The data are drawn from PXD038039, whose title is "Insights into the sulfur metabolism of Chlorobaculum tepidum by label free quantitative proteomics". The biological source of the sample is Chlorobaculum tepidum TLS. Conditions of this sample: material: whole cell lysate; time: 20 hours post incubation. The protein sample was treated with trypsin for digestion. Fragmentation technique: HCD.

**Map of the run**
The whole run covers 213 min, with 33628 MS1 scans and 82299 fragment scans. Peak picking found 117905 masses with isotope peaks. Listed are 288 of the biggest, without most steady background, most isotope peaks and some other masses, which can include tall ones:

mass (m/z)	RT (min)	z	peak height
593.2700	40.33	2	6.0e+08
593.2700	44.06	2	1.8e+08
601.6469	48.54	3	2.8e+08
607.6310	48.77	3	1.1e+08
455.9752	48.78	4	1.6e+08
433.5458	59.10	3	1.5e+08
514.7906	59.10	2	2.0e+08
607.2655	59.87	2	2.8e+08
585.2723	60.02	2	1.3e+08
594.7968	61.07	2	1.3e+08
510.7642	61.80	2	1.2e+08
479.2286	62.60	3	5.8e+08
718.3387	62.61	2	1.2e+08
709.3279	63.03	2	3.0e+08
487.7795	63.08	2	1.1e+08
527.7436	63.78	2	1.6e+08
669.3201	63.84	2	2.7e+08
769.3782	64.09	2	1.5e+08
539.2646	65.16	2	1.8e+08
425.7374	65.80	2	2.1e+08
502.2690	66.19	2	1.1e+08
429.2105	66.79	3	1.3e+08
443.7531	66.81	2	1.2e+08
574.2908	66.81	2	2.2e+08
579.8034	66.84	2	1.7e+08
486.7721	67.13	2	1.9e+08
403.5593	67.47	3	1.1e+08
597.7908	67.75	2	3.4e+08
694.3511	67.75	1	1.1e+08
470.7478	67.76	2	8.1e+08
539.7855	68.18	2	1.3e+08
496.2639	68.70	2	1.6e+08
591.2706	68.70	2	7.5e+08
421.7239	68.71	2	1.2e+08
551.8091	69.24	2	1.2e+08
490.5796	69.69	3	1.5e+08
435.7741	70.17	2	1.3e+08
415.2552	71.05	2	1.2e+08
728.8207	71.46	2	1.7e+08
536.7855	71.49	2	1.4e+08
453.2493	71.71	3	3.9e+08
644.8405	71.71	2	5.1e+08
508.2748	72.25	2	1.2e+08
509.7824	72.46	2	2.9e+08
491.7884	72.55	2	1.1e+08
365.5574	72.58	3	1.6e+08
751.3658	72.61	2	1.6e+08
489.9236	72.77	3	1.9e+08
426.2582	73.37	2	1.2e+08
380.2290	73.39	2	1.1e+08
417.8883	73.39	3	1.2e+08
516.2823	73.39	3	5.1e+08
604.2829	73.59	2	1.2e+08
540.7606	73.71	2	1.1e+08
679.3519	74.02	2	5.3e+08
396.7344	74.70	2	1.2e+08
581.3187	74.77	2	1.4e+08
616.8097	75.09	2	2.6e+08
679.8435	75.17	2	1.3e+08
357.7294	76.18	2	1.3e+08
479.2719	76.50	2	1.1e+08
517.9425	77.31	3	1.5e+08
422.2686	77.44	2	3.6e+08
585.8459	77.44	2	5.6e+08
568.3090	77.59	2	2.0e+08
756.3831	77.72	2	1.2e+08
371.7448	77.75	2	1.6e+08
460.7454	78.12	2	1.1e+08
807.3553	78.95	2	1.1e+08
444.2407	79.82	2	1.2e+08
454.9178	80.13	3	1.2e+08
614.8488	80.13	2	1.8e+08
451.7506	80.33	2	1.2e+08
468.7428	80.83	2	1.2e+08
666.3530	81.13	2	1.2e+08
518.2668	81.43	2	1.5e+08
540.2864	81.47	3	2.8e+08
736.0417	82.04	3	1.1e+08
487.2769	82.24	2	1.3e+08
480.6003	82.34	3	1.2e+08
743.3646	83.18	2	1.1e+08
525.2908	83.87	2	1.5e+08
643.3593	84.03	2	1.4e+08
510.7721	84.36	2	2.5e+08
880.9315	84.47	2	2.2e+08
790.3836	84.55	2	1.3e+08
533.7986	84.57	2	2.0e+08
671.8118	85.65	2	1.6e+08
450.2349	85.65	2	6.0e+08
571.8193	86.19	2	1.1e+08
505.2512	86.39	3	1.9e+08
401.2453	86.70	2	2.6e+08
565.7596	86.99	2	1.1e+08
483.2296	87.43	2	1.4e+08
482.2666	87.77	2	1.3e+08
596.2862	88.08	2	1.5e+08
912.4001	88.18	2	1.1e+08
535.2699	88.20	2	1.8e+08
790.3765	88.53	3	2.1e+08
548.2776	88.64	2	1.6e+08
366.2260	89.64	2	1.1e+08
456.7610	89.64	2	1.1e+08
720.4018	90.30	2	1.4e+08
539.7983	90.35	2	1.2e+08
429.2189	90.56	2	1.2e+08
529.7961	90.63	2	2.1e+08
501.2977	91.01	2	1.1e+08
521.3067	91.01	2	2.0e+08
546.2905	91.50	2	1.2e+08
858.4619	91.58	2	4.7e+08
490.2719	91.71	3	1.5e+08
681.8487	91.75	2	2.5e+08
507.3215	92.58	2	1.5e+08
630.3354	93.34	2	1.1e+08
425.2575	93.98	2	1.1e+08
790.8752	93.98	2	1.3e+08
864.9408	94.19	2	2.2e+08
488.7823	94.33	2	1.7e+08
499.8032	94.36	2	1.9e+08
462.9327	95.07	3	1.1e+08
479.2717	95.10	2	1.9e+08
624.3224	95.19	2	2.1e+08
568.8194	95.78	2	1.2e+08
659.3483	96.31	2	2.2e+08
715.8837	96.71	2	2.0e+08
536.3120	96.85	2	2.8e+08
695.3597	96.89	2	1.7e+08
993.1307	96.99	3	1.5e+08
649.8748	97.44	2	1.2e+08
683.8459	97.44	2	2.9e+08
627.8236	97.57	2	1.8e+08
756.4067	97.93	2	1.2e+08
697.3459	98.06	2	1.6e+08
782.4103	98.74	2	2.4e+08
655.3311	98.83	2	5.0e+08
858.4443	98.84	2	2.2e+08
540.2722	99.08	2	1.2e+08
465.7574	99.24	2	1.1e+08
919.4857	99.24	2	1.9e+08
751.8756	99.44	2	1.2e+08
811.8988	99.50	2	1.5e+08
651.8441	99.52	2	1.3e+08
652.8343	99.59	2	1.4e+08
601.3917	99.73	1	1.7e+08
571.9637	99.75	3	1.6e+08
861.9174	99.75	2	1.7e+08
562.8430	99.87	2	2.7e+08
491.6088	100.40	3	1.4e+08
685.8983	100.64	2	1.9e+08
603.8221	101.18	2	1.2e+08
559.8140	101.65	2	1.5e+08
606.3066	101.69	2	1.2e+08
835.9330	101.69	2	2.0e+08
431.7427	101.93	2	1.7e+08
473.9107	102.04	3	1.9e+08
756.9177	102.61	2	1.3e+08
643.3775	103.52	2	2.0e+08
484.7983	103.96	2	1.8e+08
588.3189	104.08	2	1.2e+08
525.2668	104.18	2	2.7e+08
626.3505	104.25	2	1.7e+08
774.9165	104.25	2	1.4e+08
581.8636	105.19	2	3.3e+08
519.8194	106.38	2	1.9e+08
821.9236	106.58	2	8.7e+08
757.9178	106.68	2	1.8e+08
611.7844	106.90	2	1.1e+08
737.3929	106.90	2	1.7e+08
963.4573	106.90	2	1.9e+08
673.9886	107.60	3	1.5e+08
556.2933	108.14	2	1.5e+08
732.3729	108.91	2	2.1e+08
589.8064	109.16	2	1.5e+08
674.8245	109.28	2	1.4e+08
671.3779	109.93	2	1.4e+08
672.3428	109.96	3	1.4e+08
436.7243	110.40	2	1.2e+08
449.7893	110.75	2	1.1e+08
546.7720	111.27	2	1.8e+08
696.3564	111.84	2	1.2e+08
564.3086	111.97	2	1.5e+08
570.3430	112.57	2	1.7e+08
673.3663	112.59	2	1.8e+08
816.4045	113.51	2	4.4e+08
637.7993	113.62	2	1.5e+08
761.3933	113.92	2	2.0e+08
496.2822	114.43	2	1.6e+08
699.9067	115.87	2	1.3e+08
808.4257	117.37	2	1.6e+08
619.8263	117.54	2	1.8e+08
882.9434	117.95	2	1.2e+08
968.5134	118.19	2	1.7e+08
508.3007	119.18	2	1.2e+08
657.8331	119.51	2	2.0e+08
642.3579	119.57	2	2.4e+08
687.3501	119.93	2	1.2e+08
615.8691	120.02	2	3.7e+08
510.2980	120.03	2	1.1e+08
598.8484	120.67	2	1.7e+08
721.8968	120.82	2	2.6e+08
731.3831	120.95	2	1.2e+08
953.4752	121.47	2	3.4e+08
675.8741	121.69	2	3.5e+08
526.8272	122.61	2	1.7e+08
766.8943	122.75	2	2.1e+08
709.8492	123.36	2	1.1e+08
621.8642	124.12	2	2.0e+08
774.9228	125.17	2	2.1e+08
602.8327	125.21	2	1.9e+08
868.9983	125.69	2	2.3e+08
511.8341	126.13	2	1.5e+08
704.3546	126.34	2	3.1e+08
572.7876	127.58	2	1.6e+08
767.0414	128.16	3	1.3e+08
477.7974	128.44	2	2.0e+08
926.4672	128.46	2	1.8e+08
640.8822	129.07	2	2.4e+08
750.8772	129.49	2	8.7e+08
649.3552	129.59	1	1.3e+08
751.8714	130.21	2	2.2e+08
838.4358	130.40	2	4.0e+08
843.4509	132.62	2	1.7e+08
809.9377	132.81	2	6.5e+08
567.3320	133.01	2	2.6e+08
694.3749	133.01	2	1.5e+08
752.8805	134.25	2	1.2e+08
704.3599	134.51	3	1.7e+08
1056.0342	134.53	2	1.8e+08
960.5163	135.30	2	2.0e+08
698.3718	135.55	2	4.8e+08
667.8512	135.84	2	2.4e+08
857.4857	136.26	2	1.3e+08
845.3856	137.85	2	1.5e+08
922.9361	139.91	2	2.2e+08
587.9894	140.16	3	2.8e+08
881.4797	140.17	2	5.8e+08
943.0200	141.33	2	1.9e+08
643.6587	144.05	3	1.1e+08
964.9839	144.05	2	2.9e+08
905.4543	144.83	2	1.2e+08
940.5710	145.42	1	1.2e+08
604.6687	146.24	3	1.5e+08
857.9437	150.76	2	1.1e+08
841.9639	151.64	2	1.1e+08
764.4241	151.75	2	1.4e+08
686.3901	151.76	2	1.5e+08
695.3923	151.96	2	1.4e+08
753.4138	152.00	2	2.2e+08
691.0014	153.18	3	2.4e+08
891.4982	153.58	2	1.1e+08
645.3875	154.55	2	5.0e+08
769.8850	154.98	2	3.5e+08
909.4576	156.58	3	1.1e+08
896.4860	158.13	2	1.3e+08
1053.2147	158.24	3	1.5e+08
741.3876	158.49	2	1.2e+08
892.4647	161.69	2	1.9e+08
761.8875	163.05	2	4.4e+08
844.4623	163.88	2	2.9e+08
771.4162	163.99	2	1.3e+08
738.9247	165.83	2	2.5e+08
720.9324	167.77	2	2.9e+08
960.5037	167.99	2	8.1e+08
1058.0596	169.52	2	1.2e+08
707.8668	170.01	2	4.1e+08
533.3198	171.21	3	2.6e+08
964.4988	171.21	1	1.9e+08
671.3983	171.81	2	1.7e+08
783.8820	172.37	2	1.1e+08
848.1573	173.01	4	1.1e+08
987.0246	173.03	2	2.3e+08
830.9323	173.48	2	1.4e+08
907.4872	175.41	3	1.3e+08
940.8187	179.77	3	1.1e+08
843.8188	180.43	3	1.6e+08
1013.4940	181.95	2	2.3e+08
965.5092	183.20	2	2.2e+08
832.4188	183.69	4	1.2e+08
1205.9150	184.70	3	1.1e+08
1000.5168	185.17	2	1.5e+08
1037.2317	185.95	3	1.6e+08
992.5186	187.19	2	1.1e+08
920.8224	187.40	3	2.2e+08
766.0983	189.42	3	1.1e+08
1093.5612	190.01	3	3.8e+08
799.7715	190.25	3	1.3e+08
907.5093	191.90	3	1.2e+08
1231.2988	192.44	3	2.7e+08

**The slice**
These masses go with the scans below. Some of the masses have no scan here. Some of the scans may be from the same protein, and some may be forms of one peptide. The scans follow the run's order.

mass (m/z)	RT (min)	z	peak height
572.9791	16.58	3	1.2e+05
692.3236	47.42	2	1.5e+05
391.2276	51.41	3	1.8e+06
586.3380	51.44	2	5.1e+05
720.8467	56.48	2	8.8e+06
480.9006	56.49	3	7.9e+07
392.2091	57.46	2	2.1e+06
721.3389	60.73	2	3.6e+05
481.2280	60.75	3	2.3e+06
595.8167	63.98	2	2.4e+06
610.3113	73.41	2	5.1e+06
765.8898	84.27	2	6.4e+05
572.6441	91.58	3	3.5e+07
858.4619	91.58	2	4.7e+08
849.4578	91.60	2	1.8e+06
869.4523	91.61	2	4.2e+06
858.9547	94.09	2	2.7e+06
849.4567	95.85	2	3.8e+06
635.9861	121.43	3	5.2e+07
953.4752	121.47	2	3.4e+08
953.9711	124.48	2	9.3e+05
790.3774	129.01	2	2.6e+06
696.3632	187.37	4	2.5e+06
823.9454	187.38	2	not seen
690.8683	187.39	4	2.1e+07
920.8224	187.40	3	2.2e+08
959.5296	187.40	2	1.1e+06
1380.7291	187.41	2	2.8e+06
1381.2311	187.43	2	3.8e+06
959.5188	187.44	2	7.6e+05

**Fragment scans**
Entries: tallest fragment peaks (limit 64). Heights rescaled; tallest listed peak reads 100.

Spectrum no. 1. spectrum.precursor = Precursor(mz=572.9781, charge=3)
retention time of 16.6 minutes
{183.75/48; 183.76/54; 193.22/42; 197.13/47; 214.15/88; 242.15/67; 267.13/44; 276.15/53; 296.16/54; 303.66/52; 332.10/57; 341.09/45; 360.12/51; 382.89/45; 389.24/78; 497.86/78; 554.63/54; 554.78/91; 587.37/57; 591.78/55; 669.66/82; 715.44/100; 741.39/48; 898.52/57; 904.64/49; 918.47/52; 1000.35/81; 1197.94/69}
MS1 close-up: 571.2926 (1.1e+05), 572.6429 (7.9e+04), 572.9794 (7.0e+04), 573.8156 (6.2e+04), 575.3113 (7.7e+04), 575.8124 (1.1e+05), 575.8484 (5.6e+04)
Ions assigned: y2 +EK 276.15 | y3 +L 389.24 | y5 +VV 587.37 | y7 +GA 715.44 | b2 +QI 242.15 | a2 214.15
First choice: QIVANTGTTDGAVVLEK picked at isotope +1 90%
Protein: Chaperonin GroEL (groEL, Q8KF02)

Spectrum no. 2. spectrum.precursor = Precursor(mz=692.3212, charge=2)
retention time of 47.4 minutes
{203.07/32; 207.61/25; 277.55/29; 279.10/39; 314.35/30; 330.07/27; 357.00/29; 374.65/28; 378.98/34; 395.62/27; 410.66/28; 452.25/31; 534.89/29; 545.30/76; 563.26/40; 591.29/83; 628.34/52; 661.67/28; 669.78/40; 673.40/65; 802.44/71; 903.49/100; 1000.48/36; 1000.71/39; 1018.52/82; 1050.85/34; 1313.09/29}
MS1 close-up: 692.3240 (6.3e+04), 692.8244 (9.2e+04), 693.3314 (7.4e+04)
Ions assigned: y4 545.30 | y5 +K 673.40 | y6 +E 802.44 | y7 +T 903.49 | y7^2 452.25 | y8 +D 1018.52 | y9^2 +Y 591.29 | b2 +SD 203.07 | internal-DY 279.10
First choice: SDYDTEKLQER 99%
Protein: Chaperonin GroEL (groEL, Q8KF02)

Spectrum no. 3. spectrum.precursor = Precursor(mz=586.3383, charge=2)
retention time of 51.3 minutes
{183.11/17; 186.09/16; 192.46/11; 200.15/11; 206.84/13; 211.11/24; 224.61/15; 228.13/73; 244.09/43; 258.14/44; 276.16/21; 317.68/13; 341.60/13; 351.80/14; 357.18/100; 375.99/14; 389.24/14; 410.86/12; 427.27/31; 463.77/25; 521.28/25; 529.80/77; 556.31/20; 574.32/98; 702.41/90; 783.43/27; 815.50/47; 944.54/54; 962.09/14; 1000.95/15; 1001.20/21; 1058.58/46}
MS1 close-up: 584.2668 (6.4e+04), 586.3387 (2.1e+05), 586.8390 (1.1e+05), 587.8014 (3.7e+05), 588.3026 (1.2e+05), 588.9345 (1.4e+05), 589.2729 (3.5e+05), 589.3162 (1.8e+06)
Ions assigned: y2 +EK 276.16 | y3 +I 389.24 | y5 +GQ 574.32 | y6 +K 702.41 | y7 +I 815.50 | y8 +E 944.54 | y9 +N 1058.58 | y9^2 529.80 | b2 +IN 228.13 | b3 +E 357.18 | b7 783.43 | y2-H2O 258.14 | y5-H2O 556.31 | y8-H2O^2 463.77 | y9-NH3^2 521.28 | b2-NH3 211.11 | internal-GQ 186.09 | internal-NE 244.09 | internal-IKGQ 427.27
First choice: INEIKGQIEK 99%
Protein: Chaperonin GroEL (groEL, Q8KF02)

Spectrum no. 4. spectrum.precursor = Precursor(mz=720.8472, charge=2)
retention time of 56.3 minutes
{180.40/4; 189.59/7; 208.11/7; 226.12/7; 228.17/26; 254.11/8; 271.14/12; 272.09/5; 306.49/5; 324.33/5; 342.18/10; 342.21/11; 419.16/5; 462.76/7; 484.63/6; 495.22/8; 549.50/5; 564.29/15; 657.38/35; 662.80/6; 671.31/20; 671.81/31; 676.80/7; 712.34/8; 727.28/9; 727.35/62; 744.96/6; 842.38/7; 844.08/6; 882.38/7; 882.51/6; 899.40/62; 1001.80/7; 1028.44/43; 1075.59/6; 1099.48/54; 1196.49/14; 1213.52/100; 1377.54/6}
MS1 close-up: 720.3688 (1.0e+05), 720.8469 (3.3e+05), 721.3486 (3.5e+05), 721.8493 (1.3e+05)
Ions assigned: y5 564.29 | y6 +Y 727.35 | y7 +D 842.38 | y8 +G 899.40 | y9 +E 1028.44 | y10 +A 1099.48 | y11 +N 1213.52 | y12^2 +K 671.31 | b2 +VK 228.17 | b3 +N 342.21 | y8-NH3 882.38 | y11-NH3 1196.49 | y12-NH3^2 662.80 | parent-NH3^2 712.34 | y12^2 13C 671.81
First choice: VKNAEGDYGFNAR 99%
Protein: Chaperonin GroEL (groEL, Q8KF02)

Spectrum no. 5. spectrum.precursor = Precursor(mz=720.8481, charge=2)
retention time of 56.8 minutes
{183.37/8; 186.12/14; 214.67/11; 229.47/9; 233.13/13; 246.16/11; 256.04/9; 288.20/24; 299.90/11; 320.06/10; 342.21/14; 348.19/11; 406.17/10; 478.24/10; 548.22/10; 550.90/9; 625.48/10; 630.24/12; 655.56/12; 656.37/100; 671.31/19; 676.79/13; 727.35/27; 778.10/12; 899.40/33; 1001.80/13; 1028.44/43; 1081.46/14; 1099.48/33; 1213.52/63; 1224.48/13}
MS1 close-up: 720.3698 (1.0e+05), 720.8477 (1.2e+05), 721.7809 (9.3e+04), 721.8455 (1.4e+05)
Same precursor as scan 4. The peaks in common include that scan's b3, y6, y8, y9, y10, y11 and y12^2.
Ions assigned: y2 +AR 246.16 | y6 727.35 | y8 +GD 899.40 | y9 +E 1028.44 | y10 +A 1099.48 | y11 +N 1213.52 | y12^2 +K 671.31 | b3 +VKN 342.21 | y10-H2O 1081.46
First choice: VKNAEGDYGFNAR 99%
Protein: Chaperonin GroEL (groEL, Q8KF02)

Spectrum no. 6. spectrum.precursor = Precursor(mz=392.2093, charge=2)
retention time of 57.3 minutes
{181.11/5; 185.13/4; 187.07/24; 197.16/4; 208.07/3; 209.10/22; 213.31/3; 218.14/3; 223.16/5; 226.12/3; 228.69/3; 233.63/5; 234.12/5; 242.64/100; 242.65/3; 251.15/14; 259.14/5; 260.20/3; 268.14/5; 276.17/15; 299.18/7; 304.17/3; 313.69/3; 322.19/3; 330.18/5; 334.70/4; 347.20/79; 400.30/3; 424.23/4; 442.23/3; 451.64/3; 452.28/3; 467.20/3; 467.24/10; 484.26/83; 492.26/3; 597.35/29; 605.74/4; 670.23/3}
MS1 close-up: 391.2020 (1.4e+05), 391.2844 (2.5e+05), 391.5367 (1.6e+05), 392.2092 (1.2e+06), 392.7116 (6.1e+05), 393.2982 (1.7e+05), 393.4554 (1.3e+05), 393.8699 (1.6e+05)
Ions assigned: y2 +TR 276.17 | y3 +A 347.20 | y4 +H 484.26 | y4^2 242.64 | y5 +L 597.35 | y5^2 299.18 | y6^2 +A 334.70 | b2 +DA 187.07 | y2-NH3 259.14 | y3-NH3 330.18 | y4-NH3 467.24 | y4-H2O^2 233.63 | y4-NH3^2 234.12 | internal-HA-CO 181.11 | internal-AL 185.13 | internal-HA 209.10 | internal-LH-CO 223.16 | internal-LH 251.15 | internal-ALH 322.19
First choice: DALHATR 99%
Protein: Chaperonin GroEL (groEL, Q8KF02)

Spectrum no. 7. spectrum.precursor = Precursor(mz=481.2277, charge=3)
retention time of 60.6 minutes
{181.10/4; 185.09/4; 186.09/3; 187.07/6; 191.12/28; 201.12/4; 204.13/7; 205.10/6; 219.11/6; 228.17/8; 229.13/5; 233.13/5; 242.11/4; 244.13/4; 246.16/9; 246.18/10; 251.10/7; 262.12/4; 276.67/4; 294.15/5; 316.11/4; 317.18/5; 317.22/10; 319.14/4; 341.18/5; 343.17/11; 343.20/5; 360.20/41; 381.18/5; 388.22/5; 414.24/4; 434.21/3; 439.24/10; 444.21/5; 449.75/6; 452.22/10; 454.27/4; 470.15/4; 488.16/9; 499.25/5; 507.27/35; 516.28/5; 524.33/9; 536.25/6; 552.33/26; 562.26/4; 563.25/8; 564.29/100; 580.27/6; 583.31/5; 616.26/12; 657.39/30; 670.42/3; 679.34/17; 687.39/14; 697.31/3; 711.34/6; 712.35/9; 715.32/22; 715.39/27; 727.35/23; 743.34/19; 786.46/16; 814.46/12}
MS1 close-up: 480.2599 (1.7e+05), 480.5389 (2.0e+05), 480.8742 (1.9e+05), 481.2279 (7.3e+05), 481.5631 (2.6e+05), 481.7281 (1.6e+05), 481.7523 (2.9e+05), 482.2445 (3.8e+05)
Relative to scan 5, this peptide measures about 0.98 Da heavier. Shared peaks include scan 5's y2 and y6. Moved by the same mass: scan 5's b3 to 343.20.
Ions assigned: y2 +AR 246.16 | y3 +N 360.20 | y4 +F 507.27 | y5 +G 564.29 | y6 +Y 727.35 | b2 +VK 228.17 | b3 +N(deam) 343.20 | b4 +A 414.24 | b7 +EGD 715.32 | y2-NH3 229.13 | y3-NH3 343.17 | b7-H2O 697.31 | internal-N(deam)AE 316.11 | internal-GFN 319.14 | internal-KN(deam)AE 444.21
First choice: VKN(deam)AEGDYGFNAR 98%
Protein: Chaperonin GroEL (groEL, Q8KF02)

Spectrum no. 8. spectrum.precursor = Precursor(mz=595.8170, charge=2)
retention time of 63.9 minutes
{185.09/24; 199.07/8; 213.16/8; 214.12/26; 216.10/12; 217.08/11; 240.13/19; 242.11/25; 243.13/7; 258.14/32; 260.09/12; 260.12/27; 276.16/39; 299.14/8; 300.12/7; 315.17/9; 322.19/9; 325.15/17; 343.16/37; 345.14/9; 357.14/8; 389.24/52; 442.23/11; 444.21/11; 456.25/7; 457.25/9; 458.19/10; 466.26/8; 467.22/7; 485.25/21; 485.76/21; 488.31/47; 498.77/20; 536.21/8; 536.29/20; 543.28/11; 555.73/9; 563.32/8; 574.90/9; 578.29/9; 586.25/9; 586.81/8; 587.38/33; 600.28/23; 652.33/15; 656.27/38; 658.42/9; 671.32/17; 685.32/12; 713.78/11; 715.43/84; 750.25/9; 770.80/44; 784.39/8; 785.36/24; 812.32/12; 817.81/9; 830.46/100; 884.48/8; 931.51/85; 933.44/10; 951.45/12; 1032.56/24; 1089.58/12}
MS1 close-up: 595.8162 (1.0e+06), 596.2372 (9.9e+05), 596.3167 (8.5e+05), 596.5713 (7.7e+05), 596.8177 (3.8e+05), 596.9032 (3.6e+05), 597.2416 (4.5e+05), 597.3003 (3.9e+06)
Ions assigned: y2 +EK 276.16 | y3 +L 389.24 | y4 +V 488.31 | y5 +V 587.38 | y6 +A 658.42 | y7 +G 715.43 | y8 +D 830.46 | y9 +T 931.51 | y9^2 466.26 | y10 +T 1032.56 | y11 +G 1089.58 | b3 +TGT 260.12 | y2-H2O 258.14 | y9-H2O^2 457.25 | y11-H2O^2 536.29 | b3-H2O 242.11 | b4-H2O 343.16 | b5-H2O 458.19 | b7-H2O 586.25 | b8-H2O 685.32 | b9-H2O 784.39 | parent-H2O^2 586.81 | internal-TD-H2O 199.07 | internal-VL 213.16 | internal-TD 217.08 | internal-LE 243.13 | internal-TDGA 345.14
First choice: TGTTDGAVVLEK 99%
Protein: Chaperonin GroEL (groEL, Q8KF02)

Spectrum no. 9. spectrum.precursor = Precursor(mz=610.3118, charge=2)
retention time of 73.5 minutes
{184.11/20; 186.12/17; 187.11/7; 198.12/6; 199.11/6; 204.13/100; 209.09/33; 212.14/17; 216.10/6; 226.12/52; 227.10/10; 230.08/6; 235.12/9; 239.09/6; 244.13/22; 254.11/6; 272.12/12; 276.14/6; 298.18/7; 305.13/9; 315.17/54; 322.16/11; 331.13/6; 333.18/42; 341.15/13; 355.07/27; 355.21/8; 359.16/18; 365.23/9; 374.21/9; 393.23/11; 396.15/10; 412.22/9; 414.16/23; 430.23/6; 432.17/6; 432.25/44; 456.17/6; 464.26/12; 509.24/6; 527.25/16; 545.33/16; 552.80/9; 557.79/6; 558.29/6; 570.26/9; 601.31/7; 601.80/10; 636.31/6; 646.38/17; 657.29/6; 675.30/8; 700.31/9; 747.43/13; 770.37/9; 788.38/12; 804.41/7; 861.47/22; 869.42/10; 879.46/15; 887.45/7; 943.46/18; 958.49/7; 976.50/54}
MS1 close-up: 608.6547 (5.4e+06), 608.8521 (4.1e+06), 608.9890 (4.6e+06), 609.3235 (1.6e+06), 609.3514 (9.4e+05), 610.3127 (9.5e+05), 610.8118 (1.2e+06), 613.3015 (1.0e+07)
Ions assigned: y2 +GK 204.13 | y3 +E 333.18 | y4 +V 432.25 | y5 +I 545.33 | y6 +T 646.38 | y7 +T 747.43 | y8 +N 861.47 | y9 +D 976.50 | y10^2 +K 552.80 | b2 +DK 244.13 | b3 +D 359.16 | b6 +NTT 675.30 | b7 +I 788.38 | b8 +V 887.45 | y2-H2O 186.12 | y2-NH3 187.11 | y3-H2O 315.17 | y9-H2O 958.49 | b2-H2O 226.12 | b2-NH3 227.10 | b3-H2O 341.15 | b4-NH3 456.17 | b6-H2O 657.29 | b7-H2O 770.37 | parent-H2O^2 601.31 | parent-NH3^2 601.80 | internal-NT 216.10 | internal-DN 230.08 | internal-DNT 331.13 | internal-NTTI 430.23 | internal-DNTT 432.17
First choice: DKDNTTIVEGK 99%
Protein: Chaperonin GroEL (groEL, Q8KF02)

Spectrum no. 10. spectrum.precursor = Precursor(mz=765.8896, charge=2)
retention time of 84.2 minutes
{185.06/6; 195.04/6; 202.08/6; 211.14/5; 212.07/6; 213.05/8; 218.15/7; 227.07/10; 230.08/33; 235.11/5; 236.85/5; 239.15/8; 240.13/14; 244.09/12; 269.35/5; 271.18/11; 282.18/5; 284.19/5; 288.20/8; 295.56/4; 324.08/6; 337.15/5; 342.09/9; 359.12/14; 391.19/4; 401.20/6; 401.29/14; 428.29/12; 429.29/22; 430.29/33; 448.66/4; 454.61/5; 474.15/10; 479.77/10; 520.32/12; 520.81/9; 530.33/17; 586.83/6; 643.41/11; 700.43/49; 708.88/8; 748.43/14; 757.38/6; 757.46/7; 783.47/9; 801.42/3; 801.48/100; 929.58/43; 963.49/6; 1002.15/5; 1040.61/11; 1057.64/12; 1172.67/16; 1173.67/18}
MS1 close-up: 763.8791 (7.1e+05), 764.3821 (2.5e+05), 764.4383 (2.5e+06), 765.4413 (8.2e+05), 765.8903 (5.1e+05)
Ions assigned: y2 +IR 288.20 | y3 +I 401.29 | y4 +E 530.33 | y5 +I 643.41 | y6 +G 700.43 | y7 +T 801.48 | y8 +K 929.58 | y9 +Q 1057.64 | y10 +D 1172.67 | y10^2 586.83 | b2 +DN 230.08 | b3 +E 359.12 | b4 +D 474.15 | y2-NH3 271.18 | y7-H2O 783.47 | y9-NH3 1040.61 | y9-H2O^2 520.32 | y9-NH3^2 520.81 | b2-H2O 212.07 | b2-NH3 213.05 | b3-NH3 342.09 | a2 202.08 | parent-NH3^2 757.38 | internal-NE 244.09 | internal-TGIE 401.20 | y10 13C 1173.67
First choice: DNEDQKTGIEIIR 99%
Protein: Chaperonin GroEL (groEL, Q8KF02)

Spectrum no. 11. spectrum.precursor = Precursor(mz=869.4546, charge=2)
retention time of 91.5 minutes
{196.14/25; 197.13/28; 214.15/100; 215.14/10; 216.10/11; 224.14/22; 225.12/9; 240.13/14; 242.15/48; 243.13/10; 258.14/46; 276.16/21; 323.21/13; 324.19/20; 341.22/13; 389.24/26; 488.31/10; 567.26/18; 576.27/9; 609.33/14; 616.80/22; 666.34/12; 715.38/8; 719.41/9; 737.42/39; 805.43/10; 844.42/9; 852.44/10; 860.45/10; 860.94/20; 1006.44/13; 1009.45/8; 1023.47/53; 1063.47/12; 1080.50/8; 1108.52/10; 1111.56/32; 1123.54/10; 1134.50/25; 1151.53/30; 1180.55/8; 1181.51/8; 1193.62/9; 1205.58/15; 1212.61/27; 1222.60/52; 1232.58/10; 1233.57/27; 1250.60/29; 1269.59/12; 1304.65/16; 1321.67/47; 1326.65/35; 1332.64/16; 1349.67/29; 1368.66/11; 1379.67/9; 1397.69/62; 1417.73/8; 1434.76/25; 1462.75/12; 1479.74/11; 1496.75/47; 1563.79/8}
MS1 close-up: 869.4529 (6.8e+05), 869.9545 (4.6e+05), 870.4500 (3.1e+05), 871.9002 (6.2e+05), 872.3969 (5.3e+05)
Against scan 8, this peptide measures about 547.28 Da heavier. Shared peaks include scan 8's y2, y3 and y4.
Ions assigned: y2 +EK 276.16 | y3 +L 389.24 | y4 +V 488.31 | y8 852.44 | y11 +GTT 1111.56 | y12 +T 1212.61 | y13 +N 1326.65 | y14 +A 1397.69 | y15 +V 1496.75 | b2 +QI 242.15 | b3 +V 341.22 | b10 1023.47 | b11 +G 1080.50 | b12 +A 1151.53 | b13 +V 1250.60 | b14 +V 1349.67 | b15 +L 1462.75 | y2-H2O 258.14 | y14-H2O 1379.67 | y15-NH3 1479.74 | b2-H2O 224.14 | b2-NH3 225.12 | b3-H2O 323.21 | b3-NH3 324.19 | b10-NH3 1006.44 | b11-NH3 1063.47 | b12-NH3 1134.50 | b13-H2O 1232.58 | b13-NH3 1233.57 | b14-NH3 1332.64 | a2 214.15 | a12 1123.54 | a13 1222.60 | a14 1321.67 | a15 1434.76 | parent-H2O^2 860.45 | parent-NH3^2 860.94 | internal-LE-CO 215.14 | internal-NT 216.10 | internal-LE 243.13
First choice: QIVANTGTTDGAVVLEK + a sodium ion in place of a proton (+21.982 Da) (site open) 90%
Protein: Chaperonin GroEL (groEL, Q8KF02)

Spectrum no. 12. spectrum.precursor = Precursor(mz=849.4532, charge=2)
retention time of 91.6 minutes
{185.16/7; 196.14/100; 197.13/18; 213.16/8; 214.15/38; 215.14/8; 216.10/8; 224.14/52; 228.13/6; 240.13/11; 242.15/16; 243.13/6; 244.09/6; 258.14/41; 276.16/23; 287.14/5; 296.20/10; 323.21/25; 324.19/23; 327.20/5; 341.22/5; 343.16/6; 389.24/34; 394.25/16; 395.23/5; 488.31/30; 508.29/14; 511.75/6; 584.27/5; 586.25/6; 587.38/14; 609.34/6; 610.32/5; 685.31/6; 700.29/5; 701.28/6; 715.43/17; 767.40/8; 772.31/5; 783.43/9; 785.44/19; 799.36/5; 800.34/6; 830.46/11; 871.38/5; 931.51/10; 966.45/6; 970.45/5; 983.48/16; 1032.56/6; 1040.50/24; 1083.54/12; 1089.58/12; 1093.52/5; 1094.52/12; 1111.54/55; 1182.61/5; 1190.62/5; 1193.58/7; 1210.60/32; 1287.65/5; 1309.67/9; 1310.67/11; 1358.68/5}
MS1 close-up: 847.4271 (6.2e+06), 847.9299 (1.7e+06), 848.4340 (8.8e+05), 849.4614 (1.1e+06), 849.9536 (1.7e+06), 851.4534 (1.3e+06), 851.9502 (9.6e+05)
Against scan 11, the neutral mass is about 40.00 Da lighter. Shared peaks include scan 11's b2, b3, y2, y3 and y4. Moved by the same mass: scan 11's b10 to 983.48, b11 to 1040.50, b12 to 1111.54, b13 to 1210.60, b14 to 1309.67.
Ions assigned: y2 +EK 276.16 | y3 +L 389.24 | y4 +V 488.31 | y5 +V 587.38 | y7 +GA 715.43 | y8 +D 830.46 | y9 +T 931.51 | y10 +T 1032.56 | y11 +G 1089.58 | b2 +QI 242.15 | b3 +V 341.22 | b6 +ANT(-h2o) 609.34 | b8 +GT 767.40 | b10 +TD 983.48 | b11 +G 1040.50 | b12 +A 1111.54 | b13 +V 1210.60 | b14 +V 1309.67 | y2-H2O 258.14 | b2-H2O 224.14 | b3-H2O 323.21 | b3-NH3 324.19 | b4-H2O 394.25 | b4-NH3 395.23 | b5-H2O 508.29 | b10-NH3 966.45 | b12-H2O 1093.52 | b12-NH3 1094.52 | b13-NH3 1193.58 | a2 214.15 | a12 1083.54 | a13 1182.61 | internal-IV-CO 185.16 | internal-IV 213.16 | internal-LE-CO 215.14 | internal-GAV 228.13 | internal-LE 243.13 | internal-DGA 244.09 | internal-GAVV 327.20 | internal-T(-h2o)GTT 343.16 | b14 13C 1310.67
First choice: QIVANT(-h2o)GTTDGAVVLEK 60%; something else 40%
Protein: Chaperonin GroEL (groEL, Q8KF02), if the peptide is right

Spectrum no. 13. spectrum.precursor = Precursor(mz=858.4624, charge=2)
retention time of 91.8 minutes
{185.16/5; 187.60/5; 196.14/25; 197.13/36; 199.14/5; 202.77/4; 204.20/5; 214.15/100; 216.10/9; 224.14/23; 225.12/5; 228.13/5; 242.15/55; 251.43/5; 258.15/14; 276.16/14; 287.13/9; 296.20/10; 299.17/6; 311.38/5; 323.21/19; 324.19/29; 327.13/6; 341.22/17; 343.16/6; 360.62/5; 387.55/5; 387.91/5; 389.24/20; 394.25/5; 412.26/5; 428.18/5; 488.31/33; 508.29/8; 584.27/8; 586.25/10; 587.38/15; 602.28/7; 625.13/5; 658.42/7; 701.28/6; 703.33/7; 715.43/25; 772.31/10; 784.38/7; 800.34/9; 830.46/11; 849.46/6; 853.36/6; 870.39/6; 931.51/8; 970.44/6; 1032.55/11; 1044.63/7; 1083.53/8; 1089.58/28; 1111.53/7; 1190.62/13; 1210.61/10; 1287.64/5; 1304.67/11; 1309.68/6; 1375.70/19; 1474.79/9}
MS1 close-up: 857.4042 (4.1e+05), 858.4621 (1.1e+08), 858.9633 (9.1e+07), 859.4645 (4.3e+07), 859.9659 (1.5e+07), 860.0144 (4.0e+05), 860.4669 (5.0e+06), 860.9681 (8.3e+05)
Relative to scan 11, this peptide measures about 21.98 Da lighter. Shared peaks include that scan's b2, b3, y2, y3 and y4. Shifted by that mass: that scan's y8 to 830.46, y11 to 1089.58, y12 to 1190.62, y13 to 1304.67, y14 to 1375.70.
Ions assigned: y2 +EK 276.16 | y3 +L 389.24 | y4 +V 488.31 | y5 +V 587.38 | y6 +A 658.42 | y7 +G 715.43 | y8 +D 830.46 | y9 +T 931.51 | y10 +T 1032.55 | y11 +G 1089.58 | y12 +T 1190.62 | y13 +N 1304.67 | y14 +A 1375.70 | y15 +V 1474.79 | b2 +QI 242.15 | b3 +V 341.22 | b4 +A 412.26 | y2-H2O 258.15 | y13-NH3 1287.64 | b2-H2O 224.14 | b2-NH3 225.12 | b3-H2O 323.21 | b3-NH3 324.19 | b4-H2O 394.25 | b5-H2O 508.29 | b12-H2O 1111.53 | b13-H2O 1210.61 | b14-H2O 1309.68 | a2 214.15 | parent-H2O^2 849.46 | internal-VV 199.14 | internal-NT 216.10 | internal-GAV 228.13 | internal-ANT 287.13 | internal-DGAV 343.16
First choice: QIVANTGTTDGAVVLEK 99%
Protein: Chaperonin GroEL (groEL, Q8KF02)

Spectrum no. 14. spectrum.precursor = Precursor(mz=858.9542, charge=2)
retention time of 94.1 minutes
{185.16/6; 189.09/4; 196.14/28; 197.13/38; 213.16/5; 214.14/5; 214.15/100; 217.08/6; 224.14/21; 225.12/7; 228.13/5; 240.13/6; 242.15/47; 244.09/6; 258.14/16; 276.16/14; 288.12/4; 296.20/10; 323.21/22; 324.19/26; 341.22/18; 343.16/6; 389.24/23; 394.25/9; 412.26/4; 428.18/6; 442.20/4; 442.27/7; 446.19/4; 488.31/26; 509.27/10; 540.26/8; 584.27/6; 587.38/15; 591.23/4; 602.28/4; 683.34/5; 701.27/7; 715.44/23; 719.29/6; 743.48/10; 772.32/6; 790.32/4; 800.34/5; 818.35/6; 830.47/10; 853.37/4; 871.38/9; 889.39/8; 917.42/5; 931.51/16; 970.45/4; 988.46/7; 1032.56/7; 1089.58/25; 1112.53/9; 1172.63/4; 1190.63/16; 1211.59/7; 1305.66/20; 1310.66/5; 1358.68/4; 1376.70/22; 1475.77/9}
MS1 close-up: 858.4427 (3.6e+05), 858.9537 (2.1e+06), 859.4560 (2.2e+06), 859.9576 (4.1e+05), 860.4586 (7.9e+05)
Relative to scan 13, this peptide measures about 0.98 Da heavier. Recurring here: that scan's y4, y5, y7, y8, y9, y10, y11 and y12. Moved by the same mass: that scan's y13 to 1305.66, y14 to 1376.70, y15 to 1475.77.
Ions assigned: y2 +EK 276.16 | y3 +L 389.24 | y4 +V 488.31 | y5 +V 587.38 | y7 +GA 715.44 | y8 +D 830.47 | y9 +T 931.51 | y10 +T 1032.56 | y11 +G 1089.58 | y12 +T 1190.63 | y13 +N(deam) 1305.66 | y14 +A 1376.70 | y15 +V 1475.77 | b2 +QI 242.15 | b3 +V 341.22 | b4 +A 412.26 | y2-H2O 258.14 | y12-H2O 1172.63 | y14-H2O 1358.68 | b2-H2O 224.14 | b2-NH3 225.12 | b3-H2O 323.21 | b3-NH3 324.19 | b4-H2O 394.25 | b5-H2O 509.27 | b12-H2O 1112.53 | b13-H2O 1211.59 | b14-H2O 1310.66 | a2 214.15 | internal-IV-CO 185.16 | internal-N(deam)T-CO 189.09 | internal-IV 213.16 | internal-N(deam)T 217.08 | internal-GAV 228.13 | internal-DGA 244.09 | internal-AN(deam)T 288.12 | internal-DGAV 343.16
First choice: QIVAN(deam)TGTTDGAVVLEK 99%
Protein: Chaperonin GroEL (groEL, Q8KF02)

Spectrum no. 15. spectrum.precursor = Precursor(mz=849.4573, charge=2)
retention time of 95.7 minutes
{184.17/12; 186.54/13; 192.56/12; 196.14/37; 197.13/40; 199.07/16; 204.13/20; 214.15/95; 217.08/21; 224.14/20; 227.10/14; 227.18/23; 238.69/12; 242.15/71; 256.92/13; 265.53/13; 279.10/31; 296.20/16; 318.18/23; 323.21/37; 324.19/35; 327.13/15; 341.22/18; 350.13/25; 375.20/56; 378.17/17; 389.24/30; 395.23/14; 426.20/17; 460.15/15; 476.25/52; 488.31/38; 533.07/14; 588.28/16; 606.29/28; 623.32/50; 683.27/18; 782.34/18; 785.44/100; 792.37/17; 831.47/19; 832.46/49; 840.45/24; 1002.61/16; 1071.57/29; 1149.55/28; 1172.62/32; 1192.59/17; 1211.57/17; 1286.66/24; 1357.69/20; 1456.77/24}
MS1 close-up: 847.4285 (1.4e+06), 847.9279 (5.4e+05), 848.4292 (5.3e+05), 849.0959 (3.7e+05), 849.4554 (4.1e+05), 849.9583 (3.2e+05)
Ions assigned: y3 +LEK 389.24 | y4 +V 488.31 | y11 1071.57 | y12 +T 1172.62 | y13 +N 1286.66 | y14 +A 1357.69 | y15 +V 1456.77 | y16^2 +I 785.44 | b2 +QI 242.15 | b3 +V 341.22 | b2-H2O 224.14 | b3-H2O 323.21 | b3-NH3 324.19 | b4-NH3 395.23 | b13-H2O 1192.59 | a2 214.15 | parent-H2O^2 840.45 | internal-TD(-h2o) 199.07 | internal-TD(-h2o)GA 327.13
First choice: QIVANTGTTD(-h2o)GAVVLEK 30%; QIVANTGTT(-h2o)DGAVVLEK 30%; QIVANTGT(-h2o)TDGAVVLEK 30%; something else 10%
The site of the modification is ambiguous.
Protein: Chaperonin GroEL (groEL, Q8KF02)

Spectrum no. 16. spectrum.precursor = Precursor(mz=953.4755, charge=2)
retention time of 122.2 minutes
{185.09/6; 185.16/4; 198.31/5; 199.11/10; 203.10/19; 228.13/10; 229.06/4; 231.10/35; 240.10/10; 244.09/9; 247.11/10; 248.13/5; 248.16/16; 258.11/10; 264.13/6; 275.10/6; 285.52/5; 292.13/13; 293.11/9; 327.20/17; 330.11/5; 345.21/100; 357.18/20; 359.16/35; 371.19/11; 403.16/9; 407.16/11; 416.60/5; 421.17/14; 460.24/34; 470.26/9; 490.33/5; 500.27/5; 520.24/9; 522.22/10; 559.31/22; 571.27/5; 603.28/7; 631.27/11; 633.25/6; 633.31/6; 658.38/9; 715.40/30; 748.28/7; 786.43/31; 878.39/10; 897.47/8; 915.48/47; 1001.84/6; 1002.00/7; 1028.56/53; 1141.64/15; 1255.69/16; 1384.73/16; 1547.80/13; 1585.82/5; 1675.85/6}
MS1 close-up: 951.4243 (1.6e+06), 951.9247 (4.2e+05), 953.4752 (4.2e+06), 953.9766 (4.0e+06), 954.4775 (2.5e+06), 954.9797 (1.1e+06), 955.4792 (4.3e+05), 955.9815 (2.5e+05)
Ions assigned: y2 +TK 248.16 | y3 +P 345.21 | y4 +D 460.24 | y5 +V 559.31 | y6 +V 658.38 | y7 +G 715.40 | y8 +A 786.43 | y9 +E 915.48 | y10 +I 1028.56 | y11 +L 1141.64 | y12 +N 1255.69 | y13 +E 1384.73 | y14 +Y 1547.80 | y15 +Q 1675.85 | b2 +TE 231.10 | b3 +Q 359.16 | b4 +Y 522.22 | b7 +ENL 878.39 | y3-H2O 327.20 | y9-H2O 897.47 | b5-H2O 633.25 | b6-NH3 748.28 | a2 203.10 | internal-PT 199.11 | internal-NL 228.13 | internal-EQ-H2O 240.10 | internal-EN 244.09 | internal-EQ 258.11 | internal-QY-CO 264.13 | internal-YE-H2O 275.10 | internal-QY 292.13 | internal-YE 293.11 | internal-ENL 357.18 | internal-IEAG 371.19 | internal-EQY-H2O 403.16 | internal-YEN 407.16 | internal-EQY 421.17 | internal-ENLI 470.26 | internal-YENL 520.24
First choice: TEQYENLIEAGVVDPTK 99%
Protein: Chaperonin GroEL (groEL, Q8KF02)

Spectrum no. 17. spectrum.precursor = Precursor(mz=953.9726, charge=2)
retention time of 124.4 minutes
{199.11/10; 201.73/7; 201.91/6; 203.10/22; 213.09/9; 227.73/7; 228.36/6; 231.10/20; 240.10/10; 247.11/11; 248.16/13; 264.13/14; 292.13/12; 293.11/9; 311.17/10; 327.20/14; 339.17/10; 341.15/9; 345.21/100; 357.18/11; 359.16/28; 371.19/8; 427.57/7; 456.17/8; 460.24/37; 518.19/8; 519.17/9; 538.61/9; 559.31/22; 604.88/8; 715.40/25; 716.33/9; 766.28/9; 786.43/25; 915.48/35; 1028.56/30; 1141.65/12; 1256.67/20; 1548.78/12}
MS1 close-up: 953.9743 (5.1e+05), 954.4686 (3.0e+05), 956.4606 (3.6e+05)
Compared with scan 16, the neutral mass is about 0.99 Da heavier. Recurring here: that scan's y3, y4, y5, y7, y8, y9, y10 and y11. Moved by the same mass: scan 16's y12 to 1256.67, y14 to 1548.78.
Ions assigned: y2 +TK 248.16 | y3 +P 345.21 | y4 +D 460.24 | y5 +V 559.31 | y7 +GV 715.40 | y8 +A 786.43 | y9 +E 915.48 | y10 +I 1028.56 | y11 +L 1141.65 | y12 +N(deam) 1256.67 | y14 +YE 1548.78 | b2 +TE 231.10 | b3 +Q 359.16 | b6 +YEN(deam) 766.28 | y3-H2O 327.20 | b2-H2O 213.09 | b3-H2O 341.15 | a2 203.10 | internal-PT 199.11 | internal-QY-CO 264.13 | internal-QY 292.13 | internal-YE 293.11 | internal-EAGV 357.18 | internal-IEAG 371.19
First choice: TEQYEN(deam)LIEAGVVDPTK 90%
Protein: Chaperonin GroEL (groEL, Q8KF02)

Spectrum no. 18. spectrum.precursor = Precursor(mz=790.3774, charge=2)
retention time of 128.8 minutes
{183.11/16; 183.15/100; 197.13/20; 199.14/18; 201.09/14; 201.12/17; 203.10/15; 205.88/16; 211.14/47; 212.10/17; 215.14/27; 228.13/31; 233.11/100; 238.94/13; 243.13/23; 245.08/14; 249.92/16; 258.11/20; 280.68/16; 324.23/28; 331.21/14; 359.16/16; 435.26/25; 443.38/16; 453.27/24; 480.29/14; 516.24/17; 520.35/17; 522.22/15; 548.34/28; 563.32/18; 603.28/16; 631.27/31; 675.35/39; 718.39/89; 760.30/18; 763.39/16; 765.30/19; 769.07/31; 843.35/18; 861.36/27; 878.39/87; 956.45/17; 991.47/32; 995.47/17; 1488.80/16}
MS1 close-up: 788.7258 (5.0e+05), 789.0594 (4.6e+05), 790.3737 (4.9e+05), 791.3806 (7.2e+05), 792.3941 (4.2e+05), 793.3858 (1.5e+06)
Compared with scan 16, the neutral mass is about 326.20 Da lighter. Recurring here: scan 16's b3, b4 and b7. Moved by the same mass: scan 16's y5 to 233.11 (y2 here).
Ions assigned: y2 +VD 233.11 | b3 +TEQ 359.16 | b4 +Y 522.22 | b6 +EN 765.30 | b7 +L 878.39 | b8 +I 991.47 | b7-NH3 861.36 | a2 203.10 | internal-AGV 228.13 | internal-EAG 258.11
First choice: TEQYENLIEAGVVD 90%
Protein: Chaperonin GroEL (groEL, Q8KF02)

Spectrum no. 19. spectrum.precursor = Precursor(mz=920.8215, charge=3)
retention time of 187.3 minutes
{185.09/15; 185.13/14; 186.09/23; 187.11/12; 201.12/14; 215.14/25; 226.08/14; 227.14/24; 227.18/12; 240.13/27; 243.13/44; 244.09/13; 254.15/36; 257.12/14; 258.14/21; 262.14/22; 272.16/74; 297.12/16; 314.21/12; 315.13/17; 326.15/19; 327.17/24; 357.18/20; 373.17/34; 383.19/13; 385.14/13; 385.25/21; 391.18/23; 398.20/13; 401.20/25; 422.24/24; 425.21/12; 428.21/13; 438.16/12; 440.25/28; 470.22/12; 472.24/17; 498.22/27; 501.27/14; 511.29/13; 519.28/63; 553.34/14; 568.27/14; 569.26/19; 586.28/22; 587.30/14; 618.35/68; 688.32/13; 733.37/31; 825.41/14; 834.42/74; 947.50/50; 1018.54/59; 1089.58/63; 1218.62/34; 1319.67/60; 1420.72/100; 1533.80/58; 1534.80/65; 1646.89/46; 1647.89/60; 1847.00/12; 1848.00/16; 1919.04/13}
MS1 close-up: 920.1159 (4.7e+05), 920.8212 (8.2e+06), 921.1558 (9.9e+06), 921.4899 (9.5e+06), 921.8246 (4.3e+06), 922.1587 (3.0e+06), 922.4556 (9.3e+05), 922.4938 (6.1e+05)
Ions assigned: y2 +DK 262.14 | y3 +E 391.18 | y4 +K 519.28 | y5 +V 618.35 | y6 +D 733.37 | y7 +T 834.42 | y8 +I 947.50 | y9 +A 1018.54 | y10 +A 1089.58 | y11 +E 1218.62 | y12 +T 1319.67 | y13 +T 1420.72 | y14 +L 1533.80 | y15 +L 1646.89 | y17 +SI 1847.00 | b3 +SAL 272.16 | b4 +E 401.20 | b6 +NA 586.28 | y3-H2O 373.17 | y4-H2O 501.27 | b3-H2O 254.15 | b4-H2O 383.19 | b5-NH3 498.22 | b6-H2O 568.27 | b6-NH3 569.26 | b9-H2O 825.41 | internal-AL 185.13 | internal-NA 186.09 | internal-SV 187.11 | internal-SI 201.12 | internal-LT 215.14 | internal-EN-H2O 226.08 | internal-IL 227.18 | internal-KE-H2O 240.13 | internal-LE 243.13 | internal-EN 244.09 | internal-NAA 257.12 | internal-KE 258.14 | internal-ENA-H2O 297.12 | internal-SIL 314.21 | internal-ENA 315.13 | internal-LEN 357.18 | internal-ASIL 385.25 | internal-ALEN 428.21 | internal-DVKE 472.24 | y14 13C 1534.80 | y15 13C 1647.89 | y17 13C 1848.00
First choice: SALENAASVASILLTTEAAITDVKEDK 99%
Protein: Chaperonin GroEL (groEL, Q8KF02)

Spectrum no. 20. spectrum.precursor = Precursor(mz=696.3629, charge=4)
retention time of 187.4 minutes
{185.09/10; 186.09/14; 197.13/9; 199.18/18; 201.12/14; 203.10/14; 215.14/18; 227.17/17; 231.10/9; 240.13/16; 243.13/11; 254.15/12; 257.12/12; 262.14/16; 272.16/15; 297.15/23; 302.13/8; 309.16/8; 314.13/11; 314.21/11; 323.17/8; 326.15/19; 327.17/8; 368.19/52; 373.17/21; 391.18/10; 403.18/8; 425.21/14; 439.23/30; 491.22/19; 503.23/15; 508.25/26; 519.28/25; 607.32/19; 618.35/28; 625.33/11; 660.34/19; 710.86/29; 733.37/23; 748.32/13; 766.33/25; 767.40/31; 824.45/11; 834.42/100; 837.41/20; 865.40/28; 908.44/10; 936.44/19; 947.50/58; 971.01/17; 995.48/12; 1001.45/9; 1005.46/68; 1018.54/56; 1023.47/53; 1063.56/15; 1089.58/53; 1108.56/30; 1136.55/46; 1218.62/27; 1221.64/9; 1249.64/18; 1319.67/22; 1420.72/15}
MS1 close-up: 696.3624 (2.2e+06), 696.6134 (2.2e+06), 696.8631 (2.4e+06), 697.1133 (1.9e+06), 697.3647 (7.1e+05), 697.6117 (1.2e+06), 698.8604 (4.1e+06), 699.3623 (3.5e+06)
Compared with scan 19, this peptide measures about 21.98 Da heavier. The peaks in common include scan 19's y6, y7, y8, y9, y10, y11, y12 and y13.
Ions assigned: y2 +DK 262.14 | y3 +E 391.18 | y4 +K 519.28 | y5 +V 618.35 | y6 +D 733.37 | y7 +T 834.42 | y8 +I 947.50 | y9 +A 1018.54 | y10 +A 1089.58 | y11 +E 1218.62 | y12 +T 1319.67 | y12^2 660.34 | y13 +T 1420.72 | y13^2 710.86 | y14^2 +L 767.40 | b3 +SAL 272.16 | b8 766.33 | b9 +V 865.40 | b10 +A 936.44 | b11 +S 1023.47 | b12 +I 1136.55 | b13 +L 1249.64 | y3-H2O 373.17 | b3-H2O 254.15 | b8-H2O 748.32 | b11-H2O 1005.46 | a9 837.41 | a10 908.44 | a11 995.48 | a12 1108.56 | a13 1221.64 | internal-TT-H2O 185.09 | internal-NA 186.09 | internal-LT-H2O 197.13 | internal-IL-CO 199.18 | internal-SI 201.12 | internal-TT 203.10 | internal-LT 215.14 | internal-IL 227.17 | internal-TE 231.10 | internal-NAA 257.12 | internal-TEA 302.13 | internal-SIL 314.21 | internal-TTEA 403.18
First choice: SALENAASVASILLTTEAAITDVKEDK + a sodium ion in place of a proton (+21.982 Da) (site open) 90%
Protein: Chaperonin GroEL (groEL, Q8KF02)

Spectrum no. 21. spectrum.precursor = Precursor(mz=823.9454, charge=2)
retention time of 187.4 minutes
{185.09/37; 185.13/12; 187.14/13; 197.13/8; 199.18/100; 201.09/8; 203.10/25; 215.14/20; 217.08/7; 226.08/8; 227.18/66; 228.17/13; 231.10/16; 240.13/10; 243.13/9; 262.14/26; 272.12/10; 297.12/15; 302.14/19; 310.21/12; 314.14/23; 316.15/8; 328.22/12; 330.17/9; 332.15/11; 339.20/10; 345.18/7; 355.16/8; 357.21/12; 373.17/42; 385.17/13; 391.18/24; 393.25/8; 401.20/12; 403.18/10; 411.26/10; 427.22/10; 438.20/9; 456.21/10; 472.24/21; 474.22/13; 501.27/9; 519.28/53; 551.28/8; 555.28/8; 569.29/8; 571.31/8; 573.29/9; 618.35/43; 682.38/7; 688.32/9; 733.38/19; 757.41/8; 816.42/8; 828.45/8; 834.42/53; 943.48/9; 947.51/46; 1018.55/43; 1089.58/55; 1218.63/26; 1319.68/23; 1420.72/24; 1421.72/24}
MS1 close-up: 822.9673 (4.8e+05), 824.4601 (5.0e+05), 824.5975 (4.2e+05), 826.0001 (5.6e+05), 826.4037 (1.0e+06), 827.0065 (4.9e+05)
Against scan 19, this peptide measures about 1113.57 Da lighter. The peaks in common include scan 19's y6, y7, y8, y9, y10, y11, y12 and y13.
Ions assigned: y2 +DK 262.14 | y3 +E 391.18 | y4 +K 519.28 | y5 +V 618.35 | y6 +D 733.38 | y7 +T 834.42 | y8 +I 947.51 | y9 +A 1018.55 | y10 +A 1089.58 | y11 +E 1218.63 | y12 +T 1319.68 | y13 +T 1420.72 | b2 +LL 227.18 | b3 +T 328.22 | y3-H2O 373.17 | y4-H2O 501.27 | y7-H2O 816.42 | b3-H2O 310.21 | b4-H2O 411.26 | b7-H2O 682.38 | a2 199.18 | internal-TT-H2O 185.09 | internal-AI 185.13 | internal-LT-CO 187.14 | internal-LT-H2O 197.13 | internal-EA 201.09 | internal-TT 203.10 | internal-LT 215.14 | internal-TD 217.08 | internal-VK 228.17 | internal-TE 231.10 | internal-EAA 272.12 | internal-TEA 302.14 | internal-TTE-H2O 314.14 | internal-TDV 316.15 | internal-ITD 330.17 | internal-TTE 332.15 | internal-VKE-H2O 339.20 | internal-VKE 357.21 | internal-AITD 401.20 | internal-TTEA 403.18 | internal-DVKE 472.24 | y13 13C 1421.72
First choice: LLTTEAAITDVKEDK 99%
Protein: Chaperonin GroEL (groEL, Q8KF02)

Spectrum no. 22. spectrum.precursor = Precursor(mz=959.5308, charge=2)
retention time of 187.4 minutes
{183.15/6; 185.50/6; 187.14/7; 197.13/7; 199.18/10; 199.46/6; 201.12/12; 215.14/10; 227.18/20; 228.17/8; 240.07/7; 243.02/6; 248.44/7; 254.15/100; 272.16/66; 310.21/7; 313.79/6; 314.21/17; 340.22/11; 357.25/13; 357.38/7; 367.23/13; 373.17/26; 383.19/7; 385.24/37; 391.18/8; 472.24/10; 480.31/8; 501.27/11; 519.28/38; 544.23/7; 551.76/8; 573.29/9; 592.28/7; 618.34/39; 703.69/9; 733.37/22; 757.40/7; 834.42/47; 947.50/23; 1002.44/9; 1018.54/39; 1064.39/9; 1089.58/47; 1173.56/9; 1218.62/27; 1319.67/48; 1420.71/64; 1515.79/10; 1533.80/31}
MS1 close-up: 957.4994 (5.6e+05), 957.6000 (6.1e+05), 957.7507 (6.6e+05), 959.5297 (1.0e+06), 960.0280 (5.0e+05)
Relative to scan 21, this peptide measures about 271.17 Da heavier. The peaks in common include scan 21's y6, y7, y8, y9, y10, y11, y12 and y13.
Ions assigned: y3 +EDK 391.18 | y4 +K 519.28 | y5 +V 618.34 | y6 +D 733.37 | y7 +T 834.42 | y8 +I 947.50 | y9 +A 1018.54 | y10 +A 1089.58 | y11 +E 1218.62 | y12 +T 1319.67 | y13 +T 1420.71 | y14 +L 1533.80 | b3 +ASI 272.16 | b4 +L 385.24 | y3-H2O 373.17 | y4-H2O 501.27 | y14-H2O 1515.79 | b3-H2O 254.15 | b4-H2O 367.23 | b5-H2O 480.31 | a4 357.25 | internal-LT-CO 187.14 | internal-LT-H2O 197.13 | internal-IL-CO 199.18 | internal-SI 201.12 | internal-LT 215.14 | internal-IL 227.18 | internal-VK 228.17 | internal-SIL 314.21 | internal-DVKE 472.24
First choice: ASILLTTEAAITDVKEDK 90%
Protein: Chaperonin GroEL (groEL, Q8KF02)

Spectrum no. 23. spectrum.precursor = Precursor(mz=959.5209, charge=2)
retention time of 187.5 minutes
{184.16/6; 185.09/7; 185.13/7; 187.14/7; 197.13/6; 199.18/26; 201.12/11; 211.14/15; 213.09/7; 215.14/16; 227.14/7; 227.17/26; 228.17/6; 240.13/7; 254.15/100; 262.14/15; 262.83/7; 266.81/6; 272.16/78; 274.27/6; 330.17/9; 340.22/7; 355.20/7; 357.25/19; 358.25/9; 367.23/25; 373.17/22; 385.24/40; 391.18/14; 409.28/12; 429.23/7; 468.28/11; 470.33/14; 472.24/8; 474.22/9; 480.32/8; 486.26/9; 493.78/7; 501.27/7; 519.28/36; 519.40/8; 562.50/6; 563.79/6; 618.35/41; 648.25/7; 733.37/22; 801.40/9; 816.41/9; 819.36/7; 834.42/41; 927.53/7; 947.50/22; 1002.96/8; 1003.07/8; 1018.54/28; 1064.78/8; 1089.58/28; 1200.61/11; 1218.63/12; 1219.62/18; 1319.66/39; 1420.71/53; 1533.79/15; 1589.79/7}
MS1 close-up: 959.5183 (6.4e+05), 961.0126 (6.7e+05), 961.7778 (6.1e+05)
The same precursor as scan 22 and at about the same time. The peaks in common include that scan's y7, y8, y9, y10, y11, y12, y13 and y14.
Ions assigned: y2 +DK 262.14 | y3 +E 391.18 | y4 +K 519.28 | y5 +V 618.35 | y6 +D 733.37 | y7 +T 834.42 | y8 +I 947.50 | y9 +A 1018.54 | y10 +A 1089.58 | y11 +E 1218.63 | y12 +T 1319.66 | y13 +T 1420.71 | y14 +L 1533.79 | b3 +ASI 272.16 | b4 +L 385.24 | y3-H2O 373.17 | y4-H2O 501.27 | y7-H2O 816.41 | y11-H2O 1200.61 | b3-H2O 254.15 | b4-H2O 367.23 | b5-H2O 480.32 | a4 357.25 | internal-AI 185.13 | internal-LT-CO 187.14 | internal-LT-H2O 197.13 | internal-IL-CO 199.18 | internal-SI 201.12 | internal-LT 215.14 | internal-IL 227.17 | internal-VK 228.17 | internal-ITD 330.17 | internal-ITDV 429.23 | internal-DVKE 472.24
First choice: ASILLTTEAAITDVKEDK 99%
Protein: Chaperonin GroEL (groEL, Q8KF02)

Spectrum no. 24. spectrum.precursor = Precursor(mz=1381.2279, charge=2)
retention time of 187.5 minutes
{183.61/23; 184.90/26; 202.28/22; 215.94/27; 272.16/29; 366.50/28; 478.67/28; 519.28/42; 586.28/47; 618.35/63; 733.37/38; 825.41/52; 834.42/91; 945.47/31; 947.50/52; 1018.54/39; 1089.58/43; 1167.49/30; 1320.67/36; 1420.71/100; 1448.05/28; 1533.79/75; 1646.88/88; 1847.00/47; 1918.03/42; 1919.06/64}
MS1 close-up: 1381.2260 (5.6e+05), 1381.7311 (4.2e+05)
Ions assigned: y4 519.28 | y5 +V 618.35 | y6 +D 733.37 | y7 +T 834.42 | y8 +I 947.50 | y9 +A 1018.54 | y10 +A 1089.58 | y13 +TTE 1420.71 | y14 +L 1533.79 | y15 +L 1646.88 | y17 +SI 1847.00 | y18 +A 1918.03 | b3 +SAL 272.16 | b6 +ENA 586.28 | b9-H2O 825.41
First choice: SALENAASVASILLTTEAAITDVKEDK picked at isotope +1 99%
Protein: Chaperonin GroEL (groEL, Q8KF02)

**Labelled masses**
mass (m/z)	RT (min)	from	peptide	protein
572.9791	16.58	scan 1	QIVANTGTTDGAVVLEK picked at isotope +1	groEL
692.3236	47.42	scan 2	SDYDTEKLQER	groEL
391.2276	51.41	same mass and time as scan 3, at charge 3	INEIKGQIEK	groEL
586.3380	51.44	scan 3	INEIKGQIEK	groEL
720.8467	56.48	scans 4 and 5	VKNAEGDYGFNAR	groEL
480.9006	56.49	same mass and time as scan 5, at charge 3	VKNAEGDYGFNAR	groEL
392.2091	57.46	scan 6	DALHATR	groEL
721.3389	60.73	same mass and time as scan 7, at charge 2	VKN(deam)AEGDYGFNAR	groEL
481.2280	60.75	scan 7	VKN(deam)AEGDYGFNAR	groEL
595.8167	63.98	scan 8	TGTTDGAVVLEK	groEL
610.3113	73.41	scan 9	DKDNTTIVEGK	groEL
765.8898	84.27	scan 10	DNEDQKTGIEIIR	groEL
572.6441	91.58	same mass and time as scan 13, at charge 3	QIVANTGTTDGAVVLEK	groEL
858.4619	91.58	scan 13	QIVANTGTTDGAVVLEK	groEL
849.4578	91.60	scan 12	QIVANT(-h2o)GTTDGAVVLEK (uncertain)	groEL, if the peptide is right
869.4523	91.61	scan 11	QIVANTGTTDGAVVLEK with a sodium ion in place of a proton (+21.982 Da) (unlocalised)	groEL
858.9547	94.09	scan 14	QIVAN(deam)TGTTDGAVVLEK	groEL
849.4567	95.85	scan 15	QIVANTGTTD(-h2o)GAVVLEK (site uncertain)	groEL
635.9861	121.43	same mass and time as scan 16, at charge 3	TEQYENLIEAGVVDPTK	groEL
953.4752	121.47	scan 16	TEQYENLIEAGVVDPTK	groEL
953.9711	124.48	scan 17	TEQYEN(deam)LIEAGVVDPTK	groEL
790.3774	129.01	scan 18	TEQYENLIEAGVVD	groEL
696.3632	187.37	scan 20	SALENAASVASILLTTEAAITDVKEDK, carrying a sodium ion in place of a proton (+21.982 Da) at an undetermined site	groEL
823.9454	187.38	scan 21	LLTTEAAITDVKEDK	groEL
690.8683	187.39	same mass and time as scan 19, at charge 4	SALENAASVASILLTTEAAITDVKEDK	groEL
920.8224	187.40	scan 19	SALENAASVASILLTTEAAITDVKEDK	groEL
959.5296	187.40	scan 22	ASILLTTEAAITDVKEDK	groEL
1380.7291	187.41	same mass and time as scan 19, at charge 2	SALENAASVASILLTTEAAITDVKEDK	groEL
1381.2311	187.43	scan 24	SALENAASVASILLTTEAAITDVKEDK picked at isotope +1	groEL
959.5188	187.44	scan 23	ASILLTTEAAITDVKEDK	groEL

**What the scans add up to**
- Scans 1, 2, 3, 4, 5, 6, 7, 8, 9, 10, 11, 13, 14, 15, 16, 17, 18, 19, 20, 21, 22, 23 and 24: 13 peptides of Chaperonin GroEL (groEL, Q8KF02). These scans cover residues 326-336, 346-355, 358-368, 398-404, 432-444, 453-499 and 503-529 of its 545 residues. Scan 12 may belong here too.